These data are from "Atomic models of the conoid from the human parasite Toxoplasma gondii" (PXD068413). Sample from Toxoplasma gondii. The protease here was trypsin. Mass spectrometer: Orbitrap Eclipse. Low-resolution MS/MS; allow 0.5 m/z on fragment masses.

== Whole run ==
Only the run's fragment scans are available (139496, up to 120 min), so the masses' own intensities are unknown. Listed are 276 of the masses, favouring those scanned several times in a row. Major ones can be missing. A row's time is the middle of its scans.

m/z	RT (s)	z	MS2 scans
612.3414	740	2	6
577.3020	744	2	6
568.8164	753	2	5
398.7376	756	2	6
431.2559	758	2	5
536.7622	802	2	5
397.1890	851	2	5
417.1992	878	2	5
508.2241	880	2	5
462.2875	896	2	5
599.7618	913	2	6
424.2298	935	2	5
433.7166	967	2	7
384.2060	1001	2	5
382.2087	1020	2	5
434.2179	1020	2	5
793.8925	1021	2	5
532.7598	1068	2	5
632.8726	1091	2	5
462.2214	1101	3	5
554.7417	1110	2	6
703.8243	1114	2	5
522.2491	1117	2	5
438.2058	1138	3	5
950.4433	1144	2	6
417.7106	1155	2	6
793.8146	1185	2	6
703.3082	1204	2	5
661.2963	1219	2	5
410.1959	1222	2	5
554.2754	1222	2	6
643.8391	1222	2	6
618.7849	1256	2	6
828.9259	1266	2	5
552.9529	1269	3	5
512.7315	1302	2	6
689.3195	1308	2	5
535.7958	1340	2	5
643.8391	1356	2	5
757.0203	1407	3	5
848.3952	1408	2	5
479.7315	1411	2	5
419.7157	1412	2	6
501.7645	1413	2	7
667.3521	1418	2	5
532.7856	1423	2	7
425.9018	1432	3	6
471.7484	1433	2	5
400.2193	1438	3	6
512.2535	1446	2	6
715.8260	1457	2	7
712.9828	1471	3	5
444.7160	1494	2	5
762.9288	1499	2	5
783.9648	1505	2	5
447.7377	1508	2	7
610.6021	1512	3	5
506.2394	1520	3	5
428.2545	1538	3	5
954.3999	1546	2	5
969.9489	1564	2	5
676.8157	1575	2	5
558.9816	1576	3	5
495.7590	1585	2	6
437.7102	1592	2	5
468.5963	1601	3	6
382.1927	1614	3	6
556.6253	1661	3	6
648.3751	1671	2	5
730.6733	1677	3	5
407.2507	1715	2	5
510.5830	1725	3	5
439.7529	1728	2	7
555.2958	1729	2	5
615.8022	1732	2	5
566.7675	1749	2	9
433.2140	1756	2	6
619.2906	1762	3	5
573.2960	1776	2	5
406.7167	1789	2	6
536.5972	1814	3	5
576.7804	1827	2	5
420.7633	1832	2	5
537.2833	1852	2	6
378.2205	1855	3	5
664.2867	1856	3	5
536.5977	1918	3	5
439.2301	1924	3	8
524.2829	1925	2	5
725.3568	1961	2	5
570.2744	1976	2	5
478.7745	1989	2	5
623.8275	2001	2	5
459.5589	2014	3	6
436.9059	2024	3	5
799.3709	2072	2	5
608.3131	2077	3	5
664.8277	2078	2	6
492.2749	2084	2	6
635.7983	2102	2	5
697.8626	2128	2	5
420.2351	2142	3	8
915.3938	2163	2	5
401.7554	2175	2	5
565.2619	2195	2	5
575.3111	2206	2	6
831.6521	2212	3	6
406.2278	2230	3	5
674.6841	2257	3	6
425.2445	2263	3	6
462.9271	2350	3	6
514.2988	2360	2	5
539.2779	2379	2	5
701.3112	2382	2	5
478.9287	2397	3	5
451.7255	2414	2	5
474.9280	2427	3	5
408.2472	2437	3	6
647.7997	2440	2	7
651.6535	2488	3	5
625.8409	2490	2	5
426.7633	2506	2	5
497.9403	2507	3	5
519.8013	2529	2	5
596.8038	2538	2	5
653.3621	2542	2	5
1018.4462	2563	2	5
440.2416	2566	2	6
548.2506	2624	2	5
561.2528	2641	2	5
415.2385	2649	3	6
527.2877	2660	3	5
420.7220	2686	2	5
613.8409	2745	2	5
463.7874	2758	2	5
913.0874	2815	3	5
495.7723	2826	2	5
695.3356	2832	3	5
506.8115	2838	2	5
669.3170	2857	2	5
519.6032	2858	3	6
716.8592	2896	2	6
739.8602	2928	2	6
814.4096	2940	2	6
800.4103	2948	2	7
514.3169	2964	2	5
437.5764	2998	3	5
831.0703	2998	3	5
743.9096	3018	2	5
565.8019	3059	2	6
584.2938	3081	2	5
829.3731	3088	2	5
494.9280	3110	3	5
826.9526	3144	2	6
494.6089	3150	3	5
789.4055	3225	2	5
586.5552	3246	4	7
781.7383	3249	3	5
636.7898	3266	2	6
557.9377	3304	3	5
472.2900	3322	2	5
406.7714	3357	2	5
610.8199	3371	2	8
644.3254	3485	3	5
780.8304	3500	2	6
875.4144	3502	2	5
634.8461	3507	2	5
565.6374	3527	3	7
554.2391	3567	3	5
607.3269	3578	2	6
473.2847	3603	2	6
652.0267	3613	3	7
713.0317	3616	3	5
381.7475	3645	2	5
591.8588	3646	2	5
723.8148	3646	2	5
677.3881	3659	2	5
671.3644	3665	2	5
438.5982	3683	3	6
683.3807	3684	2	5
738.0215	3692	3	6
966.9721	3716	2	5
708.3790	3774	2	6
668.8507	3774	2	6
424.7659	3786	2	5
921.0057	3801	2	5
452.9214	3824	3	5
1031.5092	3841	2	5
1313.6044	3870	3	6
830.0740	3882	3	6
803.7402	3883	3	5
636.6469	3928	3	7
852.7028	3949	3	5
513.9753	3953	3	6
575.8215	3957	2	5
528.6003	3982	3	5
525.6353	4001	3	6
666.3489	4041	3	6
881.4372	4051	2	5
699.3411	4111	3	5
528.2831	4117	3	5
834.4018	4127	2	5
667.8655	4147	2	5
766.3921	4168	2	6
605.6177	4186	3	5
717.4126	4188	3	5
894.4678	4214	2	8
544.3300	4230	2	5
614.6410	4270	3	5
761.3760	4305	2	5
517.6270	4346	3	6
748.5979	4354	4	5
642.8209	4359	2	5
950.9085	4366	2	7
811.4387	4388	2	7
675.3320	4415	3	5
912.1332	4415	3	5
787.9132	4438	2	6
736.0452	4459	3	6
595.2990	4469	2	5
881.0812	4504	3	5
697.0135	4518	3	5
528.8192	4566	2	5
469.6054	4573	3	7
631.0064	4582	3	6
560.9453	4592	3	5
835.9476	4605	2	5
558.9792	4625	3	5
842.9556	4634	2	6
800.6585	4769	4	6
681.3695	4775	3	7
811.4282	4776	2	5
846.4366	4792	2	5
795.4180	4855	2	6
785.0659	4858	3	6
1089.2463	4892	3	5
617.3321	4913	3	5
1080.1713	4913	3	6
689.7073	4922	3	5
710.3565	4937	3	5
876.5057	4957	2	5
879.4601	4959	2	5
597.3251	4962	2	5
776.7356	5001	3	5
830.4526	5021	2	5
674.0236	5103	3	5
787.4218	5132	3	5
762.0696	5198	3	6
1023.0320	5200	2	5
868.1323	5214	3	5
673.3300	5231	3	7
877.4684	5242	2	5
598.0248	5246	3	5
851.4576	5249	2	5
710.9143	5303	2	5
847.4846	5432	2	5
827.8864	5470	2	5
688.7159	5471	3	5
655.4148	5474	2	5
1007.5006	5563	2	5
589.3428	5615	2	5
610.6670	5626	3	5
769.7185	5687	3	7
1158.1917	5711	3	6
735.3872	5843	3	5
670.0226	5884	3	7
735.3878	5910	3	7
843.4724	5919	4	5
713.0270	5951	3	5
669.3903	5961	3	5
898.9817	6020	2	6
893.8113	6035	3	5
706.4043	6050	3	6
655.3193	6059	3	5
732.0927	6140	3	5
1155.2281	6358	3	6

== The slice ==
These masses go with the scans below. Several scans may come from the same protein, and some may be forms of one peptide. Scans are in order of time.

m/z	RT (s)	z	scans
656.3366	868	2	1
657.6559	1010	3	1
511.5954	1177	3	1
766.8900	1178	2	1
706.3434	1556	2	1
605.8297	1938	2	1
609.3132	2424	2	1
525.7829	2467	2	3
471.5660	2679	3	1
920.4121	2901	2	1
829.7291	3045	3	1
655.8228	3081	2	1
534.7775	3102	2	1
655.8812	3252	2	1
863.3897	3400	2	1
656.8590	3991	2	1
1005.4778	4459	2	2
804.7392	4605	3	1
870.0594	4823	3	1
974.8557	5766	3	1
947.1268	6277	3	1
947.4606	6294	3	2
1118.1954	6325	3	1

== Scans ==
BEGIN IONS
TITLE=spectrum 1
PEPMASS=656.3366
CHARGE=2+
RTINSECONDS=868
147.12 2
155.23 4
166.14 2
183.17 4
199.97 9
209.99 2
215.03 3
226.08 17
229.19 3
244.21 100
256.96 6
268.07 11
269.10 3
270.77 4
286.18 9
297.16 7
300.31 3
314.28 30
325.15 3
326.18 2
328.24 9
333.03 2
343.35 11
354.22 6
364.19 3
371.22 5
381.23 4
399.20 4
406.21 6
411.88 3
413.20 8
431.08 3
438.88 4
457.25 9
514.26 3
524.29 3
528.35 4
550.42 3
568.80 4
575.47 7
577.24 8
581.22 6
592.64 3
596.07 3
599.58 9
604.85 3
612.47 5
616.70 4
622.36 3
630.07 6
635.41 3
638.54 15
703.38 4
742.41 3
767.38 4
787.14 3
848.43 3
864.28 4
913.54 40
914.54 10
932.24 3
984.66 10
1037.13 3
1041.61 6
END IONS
Fragment ions: y1 147.12 | a5 300.31 | b5 328.24 | y7-H2O++ 343.35 | a6 371.22 | b6-H2O 381.23 | b6 399.20 | y9++ 457.25 | y6 575.47 | y7 703.38 | y9 913.54 | y9 M+1 914.54 | y10 984.66 | y11 1041.61
Assignment: AGAAGAPIQGGQGEK (99%)
Protein: Transmembrane protein (TGRH88_074880, A0A7J6K351)

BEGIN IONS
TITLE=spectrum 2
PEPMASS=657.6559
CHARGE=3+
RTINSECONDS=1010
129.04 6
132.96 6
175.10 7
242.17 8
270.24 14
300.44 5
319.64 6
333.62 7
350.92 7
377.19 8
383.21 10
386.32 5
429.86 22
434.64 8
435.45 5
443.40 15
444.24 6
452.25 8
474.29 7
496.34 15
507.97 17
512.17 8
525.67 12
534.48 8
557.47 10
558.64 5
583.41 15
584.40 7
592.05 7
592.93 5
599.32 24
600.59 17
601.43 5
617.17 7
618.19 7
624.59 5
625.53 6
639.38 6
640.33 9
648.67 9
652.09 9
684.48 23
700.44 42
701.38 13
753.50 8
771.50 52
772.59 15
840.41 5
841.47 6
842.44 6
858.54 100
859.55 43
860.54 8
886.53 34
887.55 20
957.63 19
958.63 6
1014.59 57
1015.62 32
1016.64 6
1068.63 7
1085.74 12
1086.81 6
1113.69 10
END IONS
Fragment ions: b2 270.24 | y5++ 300.44 | y6++ 350.92 | y3 383.21 | y8++ 429.86 | b4 496.34 | b9++ 507.97 | y10-H2O++ 534.48 | b10++ 557.47 | b5 583.41 | b5 M+1 584.40 | y5 599.32 | precursor-H2O+++ 652.09 | b6 684.48 | y6 700.44 | y6 M+1 701.38 | b7-H2O or y7-H2O 753.50 | y7 or b7 771.50 | y8-H2O 840.41 | y8-NH3 841.47 | y8 858.54 | y8 M+1 859.55 | b8 886.53 | b8 M+1 887.55 | y9 957.63 | y9 M+1 958.63 | b9 1014.59 | b9 M+1 1015.62 | y10-NH3 1068.63 | y10 1085.74 | y10 M+1 1086.81 | b10 1113.69
Assignment: RLPESTSDQVSATSEHAR (99%)
Protein: Transmembrane protein (TGRH88_074880, A0A7J6K351)

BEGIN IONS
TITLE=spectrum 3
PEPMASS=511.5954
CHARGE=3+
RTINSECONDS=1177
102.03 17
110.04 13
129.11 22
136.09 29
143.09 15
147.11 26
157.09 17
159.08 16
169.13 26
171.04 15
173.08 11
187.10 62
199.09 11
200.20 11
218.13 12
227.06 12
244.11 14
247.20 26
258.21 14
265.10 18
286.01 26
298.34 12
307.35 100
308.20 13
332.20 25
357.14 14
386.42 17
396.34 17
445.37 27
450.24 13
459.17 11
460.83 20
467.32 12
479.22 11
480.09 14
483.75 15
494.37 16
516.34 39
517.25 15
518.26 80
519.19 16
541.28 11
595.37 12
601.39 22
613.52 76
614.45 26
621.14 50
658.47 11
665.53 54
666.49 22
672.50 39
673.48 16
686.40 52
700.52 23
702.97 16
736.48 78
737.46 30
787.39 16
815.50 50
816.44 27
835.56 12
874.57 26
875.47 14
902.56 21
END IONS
Fragment ions: y1-H2O 129.11 | immonium Y 136.09 | y1 147.11 | y2 218.13 | y6++ 307.35 | y3 332.20 | y4 445.37 | b8++ 460.83 | y5 516.34 | y5 M+1 517.25 | b4-H2O 518.26 | b4-H2O M+1 519.19 | y6-H2O 595.37 | b11++ 601.39 | y6 613.52 | y6 M+1 614.45 | y12++ 621.14 | b12++ 658.47 | b6-H2O 686.40 | y7 700.52
Assignment: EYSRPAESPALNAK (99%)
Protein: Transmembrane protein (TGRH88_074880, A0A7J6K351)

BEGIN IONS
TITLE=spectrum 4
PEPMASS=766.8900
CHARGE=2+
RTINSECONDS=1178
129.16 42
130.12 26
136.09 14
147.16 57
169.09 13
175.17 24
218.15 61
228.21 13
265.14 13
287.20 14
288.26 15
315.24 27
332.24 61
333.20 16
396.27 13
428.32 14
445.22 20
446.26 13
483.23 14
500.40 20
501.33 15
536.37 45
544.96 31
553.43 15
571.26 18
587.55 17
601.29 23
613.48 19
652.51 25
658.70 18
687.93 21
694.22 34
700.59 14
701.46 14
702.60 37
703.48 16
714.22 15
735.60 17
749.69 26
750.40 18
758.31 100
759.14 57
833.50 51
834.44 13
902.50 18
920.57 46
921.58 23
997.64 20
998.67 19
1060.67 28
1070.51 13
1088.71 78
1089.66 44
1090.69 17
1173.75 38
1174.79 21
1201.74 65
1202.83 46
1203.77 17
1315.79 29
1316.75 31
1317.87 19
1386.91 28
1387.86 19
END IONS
Same neutral mass as scan 3, at another charge and at about the same time. Recurring here: scan 3's y1, y2, y3, y4, y6 and y7.
Fragment ions: y1-H2O 129.16 | immonium Y 136.09 | y1 147.16 | y2 218.15 | a2 265.14 | y3-NH3 315.24 | y3 332.24 | y4-NH3 428.32 | y4 445.22 | b4 536.37 | b10++ 544.96 | y6 613.48 | b13++ 694.22 | y7 700.59 | y13++ 702.60 | precursor-H2O++ 758.31 | b7 833.50 | b7 M+1 834.44 | b8-H2O 902.50 | b8 920.57 | b8 M+1 921.58 | y10 997.64 | a10 1060.67 | b10-H2O 1070.51 | b10 1088.71 | b10 M+1 1089.66 | b11 1201.74 | b11 M+1 1202.83 | b12 1315.79 | b13 or y13-NH3 1386.91
Assignment: EYSRPAESPALNAK (99%)
Protein: Transmembrane protein (TGRH88_074880, A0A7J6K351)

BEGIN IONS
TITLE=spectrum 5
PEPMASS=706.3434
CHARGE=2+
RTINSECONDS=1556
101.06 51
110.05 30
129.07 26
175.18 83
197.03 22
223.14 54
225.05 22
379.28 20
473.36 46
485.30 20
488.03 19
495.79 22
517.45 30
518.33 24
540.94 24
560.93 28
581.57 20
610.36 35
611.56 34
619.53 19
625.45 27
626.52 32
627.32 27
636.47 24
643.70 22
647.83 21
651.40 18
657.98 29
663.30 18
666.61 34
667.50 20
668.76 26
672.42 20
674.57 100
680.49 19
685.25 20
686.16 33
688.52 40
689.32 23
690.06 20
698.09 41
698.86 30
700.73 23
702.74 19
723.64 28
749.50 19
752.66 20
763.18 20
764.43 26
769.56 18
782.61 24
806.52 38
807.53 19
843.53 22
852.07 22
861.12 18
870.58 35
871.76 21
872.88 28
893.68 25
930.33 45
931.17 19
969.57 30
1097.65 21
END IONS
Fragment ions: immonium H 110.05 | y1 175.18 | a2 223.14 | b3 379.28 | y4 473.36 | y8++ 517.45 | y9++ 581.57 | y5 610.36 | b10++ 619.53 | y7 870.58 | y7 M+1 871.76
Assignment: SYQYM(ox)LHGQIR (99%)
Protein: Micronemal protein 15 (MIC15, Q1PA41)

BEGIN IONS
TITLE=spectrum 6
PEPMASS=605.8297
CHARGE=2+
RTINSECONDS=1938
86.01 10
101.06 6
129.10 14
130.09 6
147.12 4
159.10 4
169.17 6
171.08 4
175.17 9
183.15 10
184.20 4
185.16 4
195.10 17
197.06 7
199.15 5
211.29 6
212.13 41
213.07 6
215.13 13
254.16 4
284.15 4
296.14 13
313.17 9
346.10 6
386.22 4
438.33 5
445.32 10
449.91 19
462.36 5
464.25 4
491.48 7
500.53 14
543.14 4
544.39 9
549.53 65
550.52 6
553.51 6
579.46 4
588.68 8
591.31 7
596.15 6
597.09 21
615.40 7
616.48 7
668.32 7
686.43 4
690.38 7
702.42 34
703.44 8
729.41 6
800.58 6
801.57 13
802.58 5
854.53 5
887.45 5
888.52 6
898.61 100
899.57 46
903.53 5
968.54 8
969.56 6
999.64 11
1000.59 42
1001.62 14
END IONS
Fragment ions: y1 175.17 | b2-NH3 195.10 | b2 212.13 | b3-NH3 296.14 | b3 313.17 | y3 346.10 | y4 445.32 | y9++ 449.91 | y10++ 500.53 | y5 544.39 | precursor-H2O++ 597.09 | y6 615.40 | y7 702.42 | y7 M+1 703.44 | y8 801.57 | y8 M+1 802.58 | y9 898.61 | y9 M+1 899.57 | y10 999.64
Assignment: NPTPVSAVVGNR (99%)
Protein: Micronemal protein 15 (MIC15, Q1PA41)

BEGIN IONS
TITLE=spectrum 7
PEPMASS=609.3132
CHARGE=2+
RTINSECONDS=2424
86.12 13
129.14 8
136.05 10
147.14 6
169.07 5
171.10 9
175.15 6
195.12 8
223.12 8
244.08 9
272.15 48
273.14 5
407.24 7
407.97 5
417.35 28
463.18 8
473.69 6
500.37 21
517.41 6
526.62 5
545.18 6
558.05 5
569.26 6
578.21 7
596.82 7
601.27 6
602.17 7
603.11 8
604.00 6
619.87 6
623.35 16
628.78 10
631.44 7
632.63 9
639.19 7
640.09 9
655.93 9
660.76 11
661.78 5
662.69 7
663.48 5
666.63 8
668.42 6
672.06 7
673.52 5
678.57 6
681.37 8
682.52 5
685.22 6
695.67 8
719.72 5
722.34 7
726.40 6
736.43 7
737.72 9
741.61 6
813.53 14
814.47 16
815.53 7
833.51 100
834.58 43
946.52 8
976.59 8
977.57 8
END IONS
Fragment ions: immonium L/I 86.12 | y1-H2O 129.14 | y1 147.14 | a3 244.08 | b3 272.15 | y8++ 417.35 | y5 463.18 | y6 623.35 | y7 736.43 | a8 814.47 | y8 833.51 | y8 M+1 834.58 | y9 946.52
Assignment: GDVLPLC(cam)SSAAK (50%); GDVLPIC(cam)SSAAK (50%)
Protein: Micronemal protein 15 (MIC15, Q1PA41)

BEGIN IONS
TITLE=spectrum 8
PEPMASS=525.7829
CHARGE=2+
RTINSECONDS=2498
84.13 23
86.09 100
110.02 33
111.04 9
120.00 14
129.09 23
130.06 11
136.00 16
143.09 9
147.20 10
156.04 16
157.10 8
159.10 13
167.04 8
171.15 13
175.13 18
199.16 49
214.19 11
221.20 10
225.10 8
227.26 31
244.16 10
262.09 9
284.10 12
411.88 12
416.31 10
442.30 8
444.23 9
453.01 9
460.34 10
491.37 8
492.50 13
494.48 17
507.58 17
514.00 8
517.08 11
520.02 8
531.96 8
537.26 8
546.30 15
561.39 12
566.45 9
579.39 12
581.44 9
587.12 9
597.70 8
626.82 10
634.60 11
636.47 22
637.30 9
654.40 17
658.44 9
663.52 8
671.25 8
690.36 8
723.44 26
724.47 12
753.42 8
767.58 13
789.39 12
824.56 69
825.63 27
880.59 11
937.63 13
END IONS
Fragment ions: immonium L/I 86.09 | immonium Y 136.00 | a2 143.09 | b2 171.15 | y1 175.13 | b3 284.10 | precursor-H2O++ 517.08 | y5 654.40 | y6 767.58 | y7 880.59
Assignment: VALLNDSYR (99%)
Protein: Tat-binding family protein, putative (TGME49_261010, A0A125YT33)

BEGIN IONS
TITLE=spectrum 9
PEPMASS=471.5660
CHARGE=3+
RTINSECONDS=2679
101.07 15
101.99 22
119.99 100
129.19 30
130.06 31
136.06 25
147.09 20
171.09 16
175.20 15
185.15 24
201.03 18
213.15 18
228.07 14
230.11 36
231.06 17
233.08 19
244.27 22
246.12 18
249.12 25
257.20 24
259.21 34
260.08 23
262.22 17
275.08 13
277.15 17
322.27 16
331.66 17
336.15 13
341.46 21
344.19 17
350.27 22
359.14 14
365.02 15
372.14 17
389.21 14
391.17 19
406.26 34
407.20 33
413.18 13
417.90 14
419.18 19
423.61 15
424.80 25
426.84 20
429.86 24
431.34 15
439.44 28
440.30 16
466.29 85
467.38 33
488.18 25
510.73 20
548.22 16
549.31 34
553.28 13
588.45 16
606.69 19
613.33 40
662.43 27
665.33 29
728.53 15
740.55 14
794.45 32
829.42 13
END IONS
Fragment ions: nothing assigned
Assignment: unassigned

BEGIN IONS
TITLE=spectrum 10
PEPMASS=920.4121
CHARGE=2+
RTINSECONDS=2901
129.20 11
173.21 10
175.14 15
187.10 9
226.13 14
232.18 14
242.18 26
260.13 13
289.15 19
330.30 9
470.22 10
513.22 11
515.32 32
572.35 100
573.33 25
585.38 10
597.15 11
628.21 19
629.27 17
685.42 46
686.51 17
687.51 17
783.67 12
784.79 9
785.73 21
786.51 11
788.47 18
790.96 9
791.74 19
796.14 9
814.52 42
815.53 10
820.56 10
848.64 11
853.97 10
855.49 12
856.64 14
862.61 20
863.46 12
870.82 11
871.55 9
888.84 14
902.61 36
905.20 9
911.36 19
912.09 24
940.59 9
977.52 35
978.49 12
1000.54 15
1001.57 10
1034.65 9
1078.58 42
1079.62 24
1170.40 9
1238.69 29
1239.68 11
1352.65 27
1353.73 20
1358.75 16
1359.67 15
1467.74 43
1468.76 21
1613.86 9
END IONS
Fragment ions: y1 175.14 | a3 232.18 | b3-H2O 242.18 | b3 260.13 | y2 289.15 | b5-H2O 470.22 | y4 515.32 | y5 572.35 | y5 M+1 573.33 | b6-NH3 585.38 | y6 685.42 | y6 M+1 686.51 | y13++ 790.96 | y7 814.52 | y7 M+1 815.53 | b8 863.46 | precursor-H2O++ 911.36 | y8 977.52 | y8 M+1 978.49 | y9 1078.58 | y9 M+1 1079.62 | y10 1238.69 | y10 M+1 1239.68 | y11 1352.65 | y11 M+1 1353.73 | y12 1467.74 | y12 M+1 1468.76
Assignment: GTTLDNC(cam)TYELGPENR (99%)
Protein: Micronemal protein 15 (MIC15, Q1PA41)

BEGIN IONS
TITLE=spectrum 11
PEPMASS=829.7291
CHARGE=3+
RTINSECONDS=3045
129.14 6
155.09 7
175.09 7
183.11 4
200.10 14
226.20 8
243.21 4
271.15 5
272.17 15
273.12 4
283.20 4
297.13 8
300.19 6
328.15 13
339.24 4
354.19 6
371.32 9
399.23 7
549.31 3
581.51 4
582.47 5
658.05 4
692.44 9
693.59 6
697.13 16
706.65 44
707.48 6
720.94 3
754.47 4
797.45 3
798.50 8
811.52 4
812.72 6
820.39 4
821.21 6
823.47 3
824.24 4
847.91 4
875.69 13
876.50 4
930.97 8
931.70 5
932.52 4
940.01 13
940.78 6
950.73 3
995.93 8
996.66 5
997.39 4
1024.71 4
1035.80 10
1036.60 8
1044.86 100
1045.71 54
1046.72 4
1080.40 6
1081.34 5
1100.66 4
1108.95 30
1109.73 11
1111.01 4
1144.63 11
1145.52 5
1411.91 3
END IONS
Fragment ions: b2 129.14 | y1 175.09 | b3 200.10 | a4 243.21 | b4 271.15 | a5 300.19 | b5 328.15 | a6 371.32 | b6 399.23 | y5 692.44 | y18+++ 697.13 | y12++ 754.47 | y6 820.39 | y15++ 875.69 | y17++ 995.93 | y18++ 1044.86 | y20++ 1108.95
Assignment: AGAAGAPIQGGQGEKEDEQPSFWR with an M+1 precursor (70%); AGAAGAPIQGGQGEKEDEQ(deam)PSFWR (10%); AGAAGAPIQ(deam)GGQGEKEDEQPSFWR (10%); AGAAGAPIQGGQ(deam)GEKEDEQPSFWR (10%)
Protein: Transmembrane protein (TGRH88_074880, A0A7J6K351)

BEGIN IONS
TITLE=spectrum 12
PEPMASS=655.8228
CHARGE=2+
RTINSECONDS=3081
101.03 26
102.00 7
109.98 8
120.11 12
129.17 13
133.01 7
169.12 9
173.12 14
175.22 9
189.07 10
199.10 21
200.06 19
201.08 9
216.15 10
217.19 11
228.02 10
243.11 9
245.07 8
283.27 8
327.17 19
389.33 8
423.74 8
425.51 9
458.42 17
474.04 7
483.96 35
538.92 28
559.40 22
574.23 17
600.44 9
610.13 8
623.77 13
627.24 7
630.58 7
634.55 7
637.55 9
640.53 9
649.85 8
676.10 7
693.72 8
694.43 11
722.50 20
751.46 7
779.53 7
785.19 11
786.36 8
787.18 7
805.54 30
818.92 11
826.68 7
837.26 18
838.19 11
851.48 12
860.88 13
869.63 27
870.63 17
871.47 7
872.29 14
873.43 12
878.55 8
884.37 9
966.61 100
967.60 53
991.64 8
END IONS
Fragment ions: immonium F 120.11 | y1 175.22 | b2-H2O 199.10 | b2 217.19 | b3-H2O 327.17 | y4 458.42 | y8++ 483.96 | y5 559.40 | y6 722.50 | y7 869.63 | y7 M+1 870.63 | y8 966.61 | y8 M+1 967.60
Assignment: DTQPFYTPSVR (99%)
Protein: Micronemal protein 15 (MIC15, Q1PA41)

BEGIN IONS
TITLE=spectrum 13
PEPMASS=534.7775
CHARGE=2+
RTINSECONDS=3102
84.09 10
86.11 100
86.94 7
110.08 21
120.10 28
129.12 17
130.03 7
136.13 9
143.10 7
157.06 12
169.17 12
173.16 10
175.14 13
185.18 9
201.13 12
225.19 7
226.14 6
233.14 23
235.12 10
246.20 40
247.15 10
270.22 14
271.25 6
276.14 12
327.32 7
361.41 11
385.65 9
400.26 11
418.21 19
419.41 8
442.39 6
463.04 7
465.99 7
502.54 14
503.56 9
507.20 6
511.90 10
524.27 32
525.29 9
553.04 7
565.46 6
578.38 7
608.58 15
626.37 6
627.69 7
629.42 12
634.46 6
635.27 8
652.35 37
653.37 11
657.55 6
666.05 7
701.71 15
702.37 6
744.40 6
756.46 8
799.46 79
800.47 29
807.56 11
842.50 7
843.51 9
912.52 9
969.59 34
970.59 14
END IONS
Fragment ions: immonium L/I 86.11 | immonium F 120.10 | a2 129.12 | immonium Y 136.13 | b2 157.06 | y1 175.14 | y2 246.20 | b3 270.22 | y6++ or b4-NH3 400.26 | y4-NH3 507.20 | y4 524.27 | y4 M+1 525.29 | y5-H2O 634.46 | y5-NH3 635.27 | y5 652.35 | y5 M+1 653.37 | y6 799.46 | y6 M+1 800.47 | y7 912.52 | y8 969.59 | y8 M+1 970.59
Assignment: VGIFQYDAR (99%)
Protein: Micronemal protein 15 (MIC15, Q1PA41)

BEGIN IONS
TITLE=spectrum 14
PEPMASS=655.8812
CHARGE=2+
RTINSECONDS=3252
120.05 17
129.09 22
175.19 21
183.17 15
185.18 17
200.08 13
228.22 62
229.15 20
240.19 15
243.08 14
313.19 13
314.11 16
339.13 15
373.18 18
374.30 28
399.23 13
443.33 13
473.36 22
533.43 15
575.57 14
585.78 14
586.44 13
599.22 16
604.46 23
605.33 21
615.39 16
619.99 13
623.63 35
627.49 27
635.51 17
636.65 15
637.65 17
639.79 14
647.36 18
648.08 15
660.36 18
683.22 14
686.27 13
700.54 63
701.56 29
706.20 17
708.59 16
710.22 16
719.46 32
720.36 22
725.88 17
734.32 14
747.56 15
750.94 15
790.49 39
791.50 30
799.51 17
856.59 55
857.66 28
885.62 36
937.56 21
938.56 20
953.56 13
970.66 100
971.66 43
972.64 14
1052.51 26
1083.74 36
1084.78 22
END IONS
Fragment ions: b2 129.09 | y1 175.19 | b3 228.22 | y3 374.30 | y4 473.36 | y5 586.44 | y12++ 627.49 | y6 700.54 | y6 M+1 701.56 | y7 799.51 | y8 856.59 | y8 M+1 857.66 | b10 937.56 | y9-NH3 953.56 | y9 970.66 | y9 M+1 971.66 | y10 1083.74 | y10 M+1 1084.78
Assignment: GAVINGVNLVAQR (99%)
Protein: Micronemal protein 15 (MIC15, Q1PA41)

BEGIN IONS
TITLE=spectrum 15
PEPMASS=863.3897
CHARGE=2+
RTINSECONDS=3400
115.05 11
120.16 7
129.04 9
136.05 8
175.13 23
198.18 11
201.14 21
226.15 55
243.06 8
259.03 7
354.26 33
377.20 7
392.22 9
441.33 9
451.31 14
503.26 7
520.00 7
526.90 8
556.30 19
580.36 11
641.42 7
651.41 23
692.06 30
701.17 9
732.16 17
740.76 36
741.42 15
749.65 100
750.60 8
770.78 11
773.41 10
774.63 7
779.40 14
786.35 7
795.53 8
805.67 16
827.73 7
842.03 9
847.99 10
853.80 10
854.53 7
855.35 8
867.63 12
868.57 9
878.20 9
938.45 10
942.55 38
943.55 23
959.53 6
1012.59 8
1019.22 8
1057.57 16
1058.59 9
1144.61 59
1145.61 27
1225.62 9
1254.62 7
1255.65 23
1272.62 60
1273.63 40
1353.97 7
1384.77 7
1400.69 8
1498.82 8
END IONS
Fragment ions: immonium F 120.16 | immonium Y 136.05 | y1 175.13 | a2 201.14 | y3 451.31 | y4 580.36 | a6 641.42 | y5 or b6-H2O 651.41 | y11-H2O++ 692.06 | y11++ 701.17 | y12++ 749.65 | y6 779.40 | precursor-H2O++ 854.53 | y7 942.55 | y7 M+1 943.55 | y8 1057.57 | y8 M+1 1058.59 | y9 1144.61 | y9 M+1 1145.61 | y10-H2O 1254.62 | y10-NH3 1255.65 | y10 1272.62 | y10 M+1 1273.63 | y11 1400.69
Assignment: DLPQQSDYQAEFER (99%)
Protein: Micronemal protein 15 (MIC15, Q1PA41)

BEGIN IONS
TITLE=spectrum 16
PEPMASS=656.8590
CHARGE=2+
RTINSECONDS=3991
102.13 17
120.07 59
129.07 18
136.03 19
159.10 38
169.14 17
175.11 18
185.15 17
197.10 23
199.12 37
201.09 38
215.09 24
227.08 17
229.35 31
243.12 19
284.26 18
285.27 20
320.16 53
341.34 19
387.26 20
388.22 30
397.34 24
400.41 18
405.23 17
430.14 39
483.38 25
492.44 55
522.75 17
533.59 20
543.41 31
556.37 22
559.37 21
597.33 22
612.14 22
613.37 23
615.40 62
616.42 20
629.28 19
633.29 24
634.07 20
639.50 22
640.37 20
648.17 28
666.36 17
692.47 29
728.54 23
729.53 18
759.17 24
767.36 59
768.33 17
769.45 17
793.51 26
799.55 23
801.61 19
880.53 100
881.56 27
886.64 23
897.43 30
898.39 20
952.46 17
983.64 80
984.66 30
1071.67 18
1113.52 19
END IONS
Fragment ions: y1 175.11 | a2 201.09 | b2 229.35 | y3-H2O 387.26 | y7++ 400.41 | y3 405.23 | y9++ 492.44 | y5-H2O 597.33 | y5 615.40 | y5 M+1 616.42 | precursor-H2O++ 648.17 | y6 728.54 | y7 799.55 | y8 886.64 | y9 983.64 | y9 M+1 984.66
Assignment: DLTPSALPLTER (98%)
Protein: Micronemal protein 15 (MIC15, Q1PA41)

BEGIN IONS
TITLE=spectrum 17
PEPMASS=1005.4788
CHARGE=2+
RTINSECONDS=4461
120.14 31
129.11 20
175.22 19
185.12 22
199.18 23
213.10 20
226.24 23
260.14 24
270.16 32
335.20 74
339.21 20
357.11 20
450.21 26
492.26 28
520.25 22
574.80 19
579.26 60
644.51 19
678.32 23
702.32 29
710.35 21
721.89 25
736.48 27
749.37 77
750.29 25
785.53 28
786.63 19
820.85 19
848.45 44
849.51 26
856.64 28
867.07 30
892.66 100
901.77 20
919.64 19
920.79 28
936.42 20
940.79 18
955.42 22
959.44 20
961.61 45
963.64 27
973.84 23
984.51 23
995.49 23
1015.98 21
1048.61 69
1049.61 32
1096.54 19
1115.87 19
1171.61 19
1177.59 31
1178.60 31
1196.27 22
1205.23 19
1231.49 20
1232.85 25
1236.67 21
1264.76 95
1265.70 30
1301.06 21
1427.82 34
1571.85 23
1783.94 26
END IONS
Fragment ions: y1 175.22 | a2 199.18 | y2 335.20 | y3 450.21 | y4 579.26 | y5 678.32 | y6 749.37 | y6 M+1 750.29 | y7 848.45 | y7 M+1 849.51 | y16++ 892.66 | y8 961.61 | y9 1048.61 | y10 1177.59 | y11 1264.76 | y11 M+1 1265.70 | y12 1427.82 | y14 1571.85 | y16 1783.94
Assignment: LLPDGSYSESLVAVEDC(cam)R (99%)
Protein: Micronemal protein 15 (MIC15, Q1PA41)

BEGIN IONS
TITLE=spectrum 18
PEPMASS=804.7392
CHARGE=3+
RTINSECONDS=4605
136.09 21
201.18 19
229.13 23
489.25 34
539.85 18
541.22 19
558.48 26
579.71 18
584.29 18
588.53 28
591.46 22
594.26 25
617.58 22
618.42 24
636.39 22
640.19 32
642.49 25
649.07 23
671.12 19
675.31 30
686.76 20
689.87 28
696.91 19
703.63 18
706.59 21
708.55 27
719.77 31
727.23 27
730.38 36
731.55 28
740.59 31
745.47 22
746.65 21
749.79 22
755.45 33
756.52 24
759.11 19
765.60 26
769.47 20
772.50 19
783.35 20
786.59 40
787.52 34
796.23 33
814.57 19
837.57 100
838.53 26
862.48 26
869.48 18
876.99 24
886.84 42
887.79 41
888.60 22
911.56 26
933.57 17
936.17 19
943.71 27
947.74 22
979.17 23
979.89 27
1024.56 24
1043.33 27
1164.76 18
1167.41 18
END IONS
Fragment ions: a2 201.18 | b2 229.13 | y4 489.25 | y15+++ 539.85 | y5 618.42 | b6 640.19 | y6 755.45 | y14++ 765.60 | b8 796.23 | y16++ 837.57 | y17++ 886.84 | y8 911.56 | y18++ 943.71 | y19++ 979.17 | y9 1024.56 | y20++ 1043.33
Assignment: EVVQALVGSASSIM(ox)LGVHEPGC(cam)R (99%)
Protein: Micronemal protein 15 (MIC15, Q1PA41)

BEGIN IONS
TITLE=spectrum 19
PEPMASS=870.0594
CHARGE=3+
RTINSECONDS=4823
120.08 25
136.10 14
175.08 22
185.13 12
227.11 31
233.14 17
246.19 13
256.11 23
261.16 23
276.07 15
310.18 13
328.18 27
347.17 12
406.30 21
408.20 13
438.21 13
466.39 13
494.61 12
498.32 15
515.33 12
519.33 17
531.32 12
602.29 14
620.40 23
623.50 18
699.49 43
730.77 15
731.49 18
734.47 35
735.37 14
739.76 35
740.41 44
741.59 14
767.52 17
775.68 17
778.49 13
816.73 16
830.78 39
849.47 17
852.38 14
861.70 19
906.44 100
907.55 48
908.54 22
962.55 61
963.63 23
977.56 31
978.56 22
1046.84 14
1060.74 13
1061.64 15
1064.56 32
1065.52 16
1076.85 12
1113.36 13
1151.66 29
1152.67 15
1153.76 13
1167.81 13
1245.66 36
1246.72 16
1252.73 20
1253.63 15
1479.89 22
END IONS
Fragment ions: immonium F 120.08 | immonium Y 136.10 | b2 or y1 175.08 | y2 246.19 | y3 406.30 | y4 519.33 | b5-H2O 531.32 | y5 or b6 620.40 | y6 734.47 | y6 M+1 735.37 | y14++ 739.76 | b7 767.52 | y15++ 775.68 | b15++ 816.73 | y7 849.47 | y8 906.44 | y8 M+1 907.55 | y9 977.56 | y9 M+1 978.56 | y10 1064.56 | y10 M+1 1065.52 | y11 1151.66 | y11 M+1 1152.67 | y12 1252.73 | y12 M+1 1253.63
Assignment: SSVFQAFYEAPETSSAGDNTLC(cam)AR (99%)
Protein: Micronemal protein 15 (MIC15, Q1PA41)

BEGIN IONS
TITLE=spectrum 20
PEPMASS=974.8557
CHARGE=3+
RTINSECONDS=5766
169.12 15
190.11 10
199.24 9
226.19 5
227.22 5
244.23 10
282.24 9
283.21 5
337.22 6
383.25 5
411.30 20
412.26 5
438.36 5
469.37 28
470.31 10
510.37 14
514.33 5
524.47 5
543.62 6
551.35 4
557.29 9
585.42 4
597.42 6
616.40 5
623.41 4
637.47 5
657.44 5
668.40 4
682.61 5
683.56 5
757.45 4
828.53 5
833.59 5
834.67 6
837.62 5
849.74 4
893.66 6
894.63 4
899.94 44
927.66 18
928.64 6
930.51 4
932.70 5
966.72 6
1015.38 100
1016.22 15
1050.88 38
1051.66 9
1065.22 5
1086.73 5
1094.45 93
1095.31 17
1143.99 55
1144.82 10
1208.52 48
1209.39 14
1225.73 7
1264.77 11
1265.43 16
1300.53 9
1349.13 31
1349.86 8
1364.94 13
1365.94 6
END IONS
Fragment ions: a2 199.24 | b6 637.47 | y8 833.59 | y26+++ 899.94 | y9 930.51 | y18++ 966.72 | y19++ 1015.38 | y20++ 1050.88 | b21-H2O++ 1065.22 | y10 1086.73 | y21++ 1094.45 | y22++ 1143.99 | y23++ 1208.52 | y24++ 1264.77 | y25++ 1300.53 | y26++ 1349.13
Assignment: LIPALEVSAPVSFLVNADRPGSPSAVC(cam)R (90%)
Protein: Transmembrane protein (TGRH88_074880, A0A7J6K351)

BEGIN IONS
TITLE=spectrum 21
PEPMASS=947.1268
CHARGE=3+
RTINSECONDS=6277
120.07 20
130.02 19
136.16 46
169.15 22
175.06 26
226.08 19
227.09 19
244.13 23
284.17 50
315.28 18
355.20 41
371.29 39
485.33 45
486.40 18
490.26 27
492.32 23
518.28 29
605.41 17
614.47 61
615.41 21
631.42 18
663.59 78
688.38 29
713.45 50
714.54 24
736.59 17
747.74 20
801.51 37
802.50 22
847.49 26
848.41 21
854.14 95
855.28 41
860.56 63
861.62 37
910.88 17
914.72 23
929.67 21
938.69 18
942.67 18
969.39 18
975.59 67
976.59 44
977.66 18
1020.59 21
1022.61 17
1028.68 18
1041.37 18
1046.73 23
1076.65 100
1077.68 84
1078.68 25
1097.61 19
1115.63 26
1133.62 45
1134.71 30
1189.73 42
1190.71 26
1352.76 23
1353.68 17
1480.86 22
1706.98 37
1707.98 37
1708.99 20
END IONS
Fragment ions: immonium F 120.07 | immonium Y 136.16 | y1 or b2 175.06 | b3-H2O 244.13 | b4-H2O 315.28 | y3 371.29 | y4 485.33 | y4 M+1 486.40 | y5 614.47 | y5 M+1 615.41 | y6 713.45 | y6 M+1 714.54 | y15++ 854.14 | y7 860.56 | y7 M+1 861.62 | y16++ 910.88 | y8 975.59 | y8 M+1 976.59 | b10 1020.59 | y9 1076.65 | y9 M+1 1077.68 | b11-H2O 1115.63 | b11 1133.62 | b11 M+1 1134.71 | y10 1189.73 | y10 M+1 1190.71 | y11 1352.76 | y11 M+1 1353.68 | y13 1480.86 | y15 1706.98 | y15 M+1 1707.98
Assignment: SSSAPVSWM(ox)AIPEGAYLTDFVENPVR (99%)
Protein: Micronemal protein 15 (MIC15, Q1PA41)

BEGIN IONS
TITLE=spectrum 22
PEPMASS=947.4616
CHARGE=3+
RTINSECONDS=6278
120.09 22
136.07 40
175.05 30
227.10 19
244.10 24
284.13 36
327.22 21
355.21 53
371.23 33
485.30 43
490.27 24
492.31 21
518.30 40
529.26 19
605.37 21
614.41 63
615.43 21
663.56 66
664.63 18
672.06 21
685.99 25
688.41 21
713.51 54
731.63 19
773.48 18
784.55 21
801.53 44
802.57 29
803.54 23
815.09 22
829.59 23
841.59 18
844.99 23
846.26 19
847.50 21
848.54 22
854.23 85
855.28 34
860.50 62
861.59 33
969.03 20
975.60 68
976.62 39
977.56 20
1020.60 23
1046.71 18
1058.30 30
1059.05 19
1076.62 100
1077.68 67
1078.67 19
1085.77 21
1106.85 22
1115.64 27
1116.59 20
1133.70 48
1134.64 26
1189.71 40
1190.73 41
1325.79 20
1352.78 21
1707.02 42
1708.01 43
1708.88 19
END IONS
Fragment ions: immonium F 120.09 | immonium Y 136.07 | b2 or y1 175.05 | b3-H2O 244.10 | y3 371.23 | y4 485.30 | b6 529.26 | y5 614.41 | y5 M+1 615.43 | y6 713.51 | b8-H2O 784.55 | y15-H2O++ 844.99 | y15++ 854.23 | y7 860.50 | y7 M+1 861.59 | y8 975.60 | y8 M+1 976.62 | b10 1020.60 | y9 1076.62 | y9 M+1 1077.68 | b11-H2O 1115.64 | b11-H2O M+1 1116.59 | b11 1133.70 | b11 M+1 1134.64 | y10 1189.71 | y11 1352.78 | y15 1707.02 | y15 M+1 1708.01
Assignment: SSSAPVSWM(ox)AIPEGAYLTDFVENPVR with an M+1 precursor (99%)
Protein: Micronemal protein 15 (MIC15, Q1PA41)

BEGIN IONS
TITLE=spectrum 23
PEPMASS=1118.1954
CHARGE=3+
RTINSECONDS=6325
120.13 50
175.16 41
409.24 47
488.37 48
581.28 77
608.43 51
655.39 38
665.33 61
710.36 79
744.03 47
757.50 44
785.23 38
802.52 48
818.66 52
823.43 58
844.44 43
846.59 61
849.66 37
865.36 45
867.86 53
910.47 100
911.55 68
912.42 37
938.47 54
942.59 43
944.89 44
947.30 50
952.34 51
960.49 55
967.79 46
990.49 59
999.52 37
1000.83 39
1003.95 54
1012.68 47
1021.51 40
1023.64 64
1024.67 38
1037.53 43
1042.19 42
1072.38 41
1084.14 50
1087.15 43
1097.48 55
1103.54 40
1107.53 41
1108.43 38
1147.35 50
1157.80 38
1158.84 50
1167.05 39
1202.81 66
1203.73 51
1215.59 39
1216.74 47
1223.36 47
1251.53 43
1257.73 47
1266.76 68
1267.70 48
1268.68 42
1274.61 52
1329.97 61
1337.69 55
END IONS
Fragment ions: y1 175.16 | y3 409.24 | y5 581.28 | y6 710.36 | b7 757.50 | y7 823.43 | y8 910.47 | y8 M+1 911.55 | y19++ 1012.68 | y9 1023.64 | y9 M+1 1024.67 | b21++ 1072.38 | b11 1215.59 | y11 1266.76 | y11 M+1 1267.70 | y12 1337.69
Assignment: LAANEEETENNLLSSVATQAGWLSLEGDSM(ox)R with an M+1 precursor (90%)
Protein: AP2 domain transcription factor AP2VIII-7 (AP2VIII7, S8F0Y8)

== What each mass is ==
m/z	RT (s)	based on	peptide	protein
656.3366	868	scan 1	AGAAGAPIQGGQGEK	Transmembrane protein (A0A7J6K351)
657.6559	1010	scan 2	RLPESTSDQVSATSEHAR	Transmembrane protein (A0A7J6K351)
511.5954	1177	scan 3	EYSRPAESPALNAK	Transmembrane protein (A0A7J6K351)
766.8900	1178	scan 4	EYSRPAESPALNAK	Transmembrane protein (A0A7J6K351)
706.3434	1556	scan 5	SYQYM(ox)LHGQIR	MIC15
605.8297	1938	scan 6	NPTPVSAVVGNR	MIC15
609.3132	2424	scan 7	GDVLPLC(cam)SSAAK (I or L uncertain)	MIC15
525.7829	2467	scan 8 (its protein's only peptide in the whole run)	VALLNDSYR	Tat-binding family protein, putative (A0A125YT33) (rests on one peptide)
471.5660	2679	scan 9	not assigned	-
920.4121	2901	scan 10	GTTLDNC(cam)TYELGPENR	MIC15
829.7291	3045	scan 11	AGAAGAPIQGGQGEKEDEQPSFWR with an M+1 precursor (uncertain)	Transmembrane protein (A0A7J6K351)
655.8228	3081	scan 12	DTQPFYTPSVR	MIC15
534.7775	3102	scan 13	VGIFQYDAR	MIC15
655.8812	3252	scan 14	GAVINGVNLVAQR	MIC15
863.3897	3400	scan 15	DLPQQSDYQAEFER	MIC15
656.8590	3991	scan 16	DLTPSALPLTER	MIC15
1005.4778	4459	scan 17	LLPDGSYSESLVAVEDC(cam)R	MIC15
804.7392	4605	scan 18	EVVQALVGSASSIM(ox)LGVHEPGC(cam)R	MIC15
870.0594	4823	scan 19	SSVFQAFYEAPETSSAGDNTLC(cam)AR	MIC15
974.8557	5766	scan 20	LIPALEVSAPVSFLVNADRPGSPSAVC(cam)R	Transmembrane protein (A0A7J6K351)
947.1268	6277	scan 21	SSSAPVSWM(ox)AIPEGAYLTDFVENPVR	MIC15
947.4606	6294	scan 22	SSSAPVSWM(ox)AIPEGAYLTDFVENPVR with an M+1 precursor	MIC15
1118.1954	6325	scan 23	LAANEEETENNLLSSVATQAGWLSLEGDSM(ox)R with an M+1 precursor	AP2VIII7

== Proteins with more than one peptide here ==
- Scans 1, 2, 3, 4, 11 and 20: 5 peptides of Transmembrane protein (TGRH88_074880, A0A7J6K351). These scans cover residues 70-83, 161-188, 212-229 and 298-321 of its 372 residues.
- Scans 5, 6, 7, 10, 12, 13, 14, 15, 16, 17, 18, 19, 21 and 22: 13 peptides of Micronemal protein 15 (MIC15, Q1PA41). These scans cover residues 213-221, 223-235, 279-296, 565-575, 580-603, 612-623, 653-666, 732-754, 904-915, 1078-1089, 1137-1152, 1192-1202 and 1225-1250 of its 2909 residues.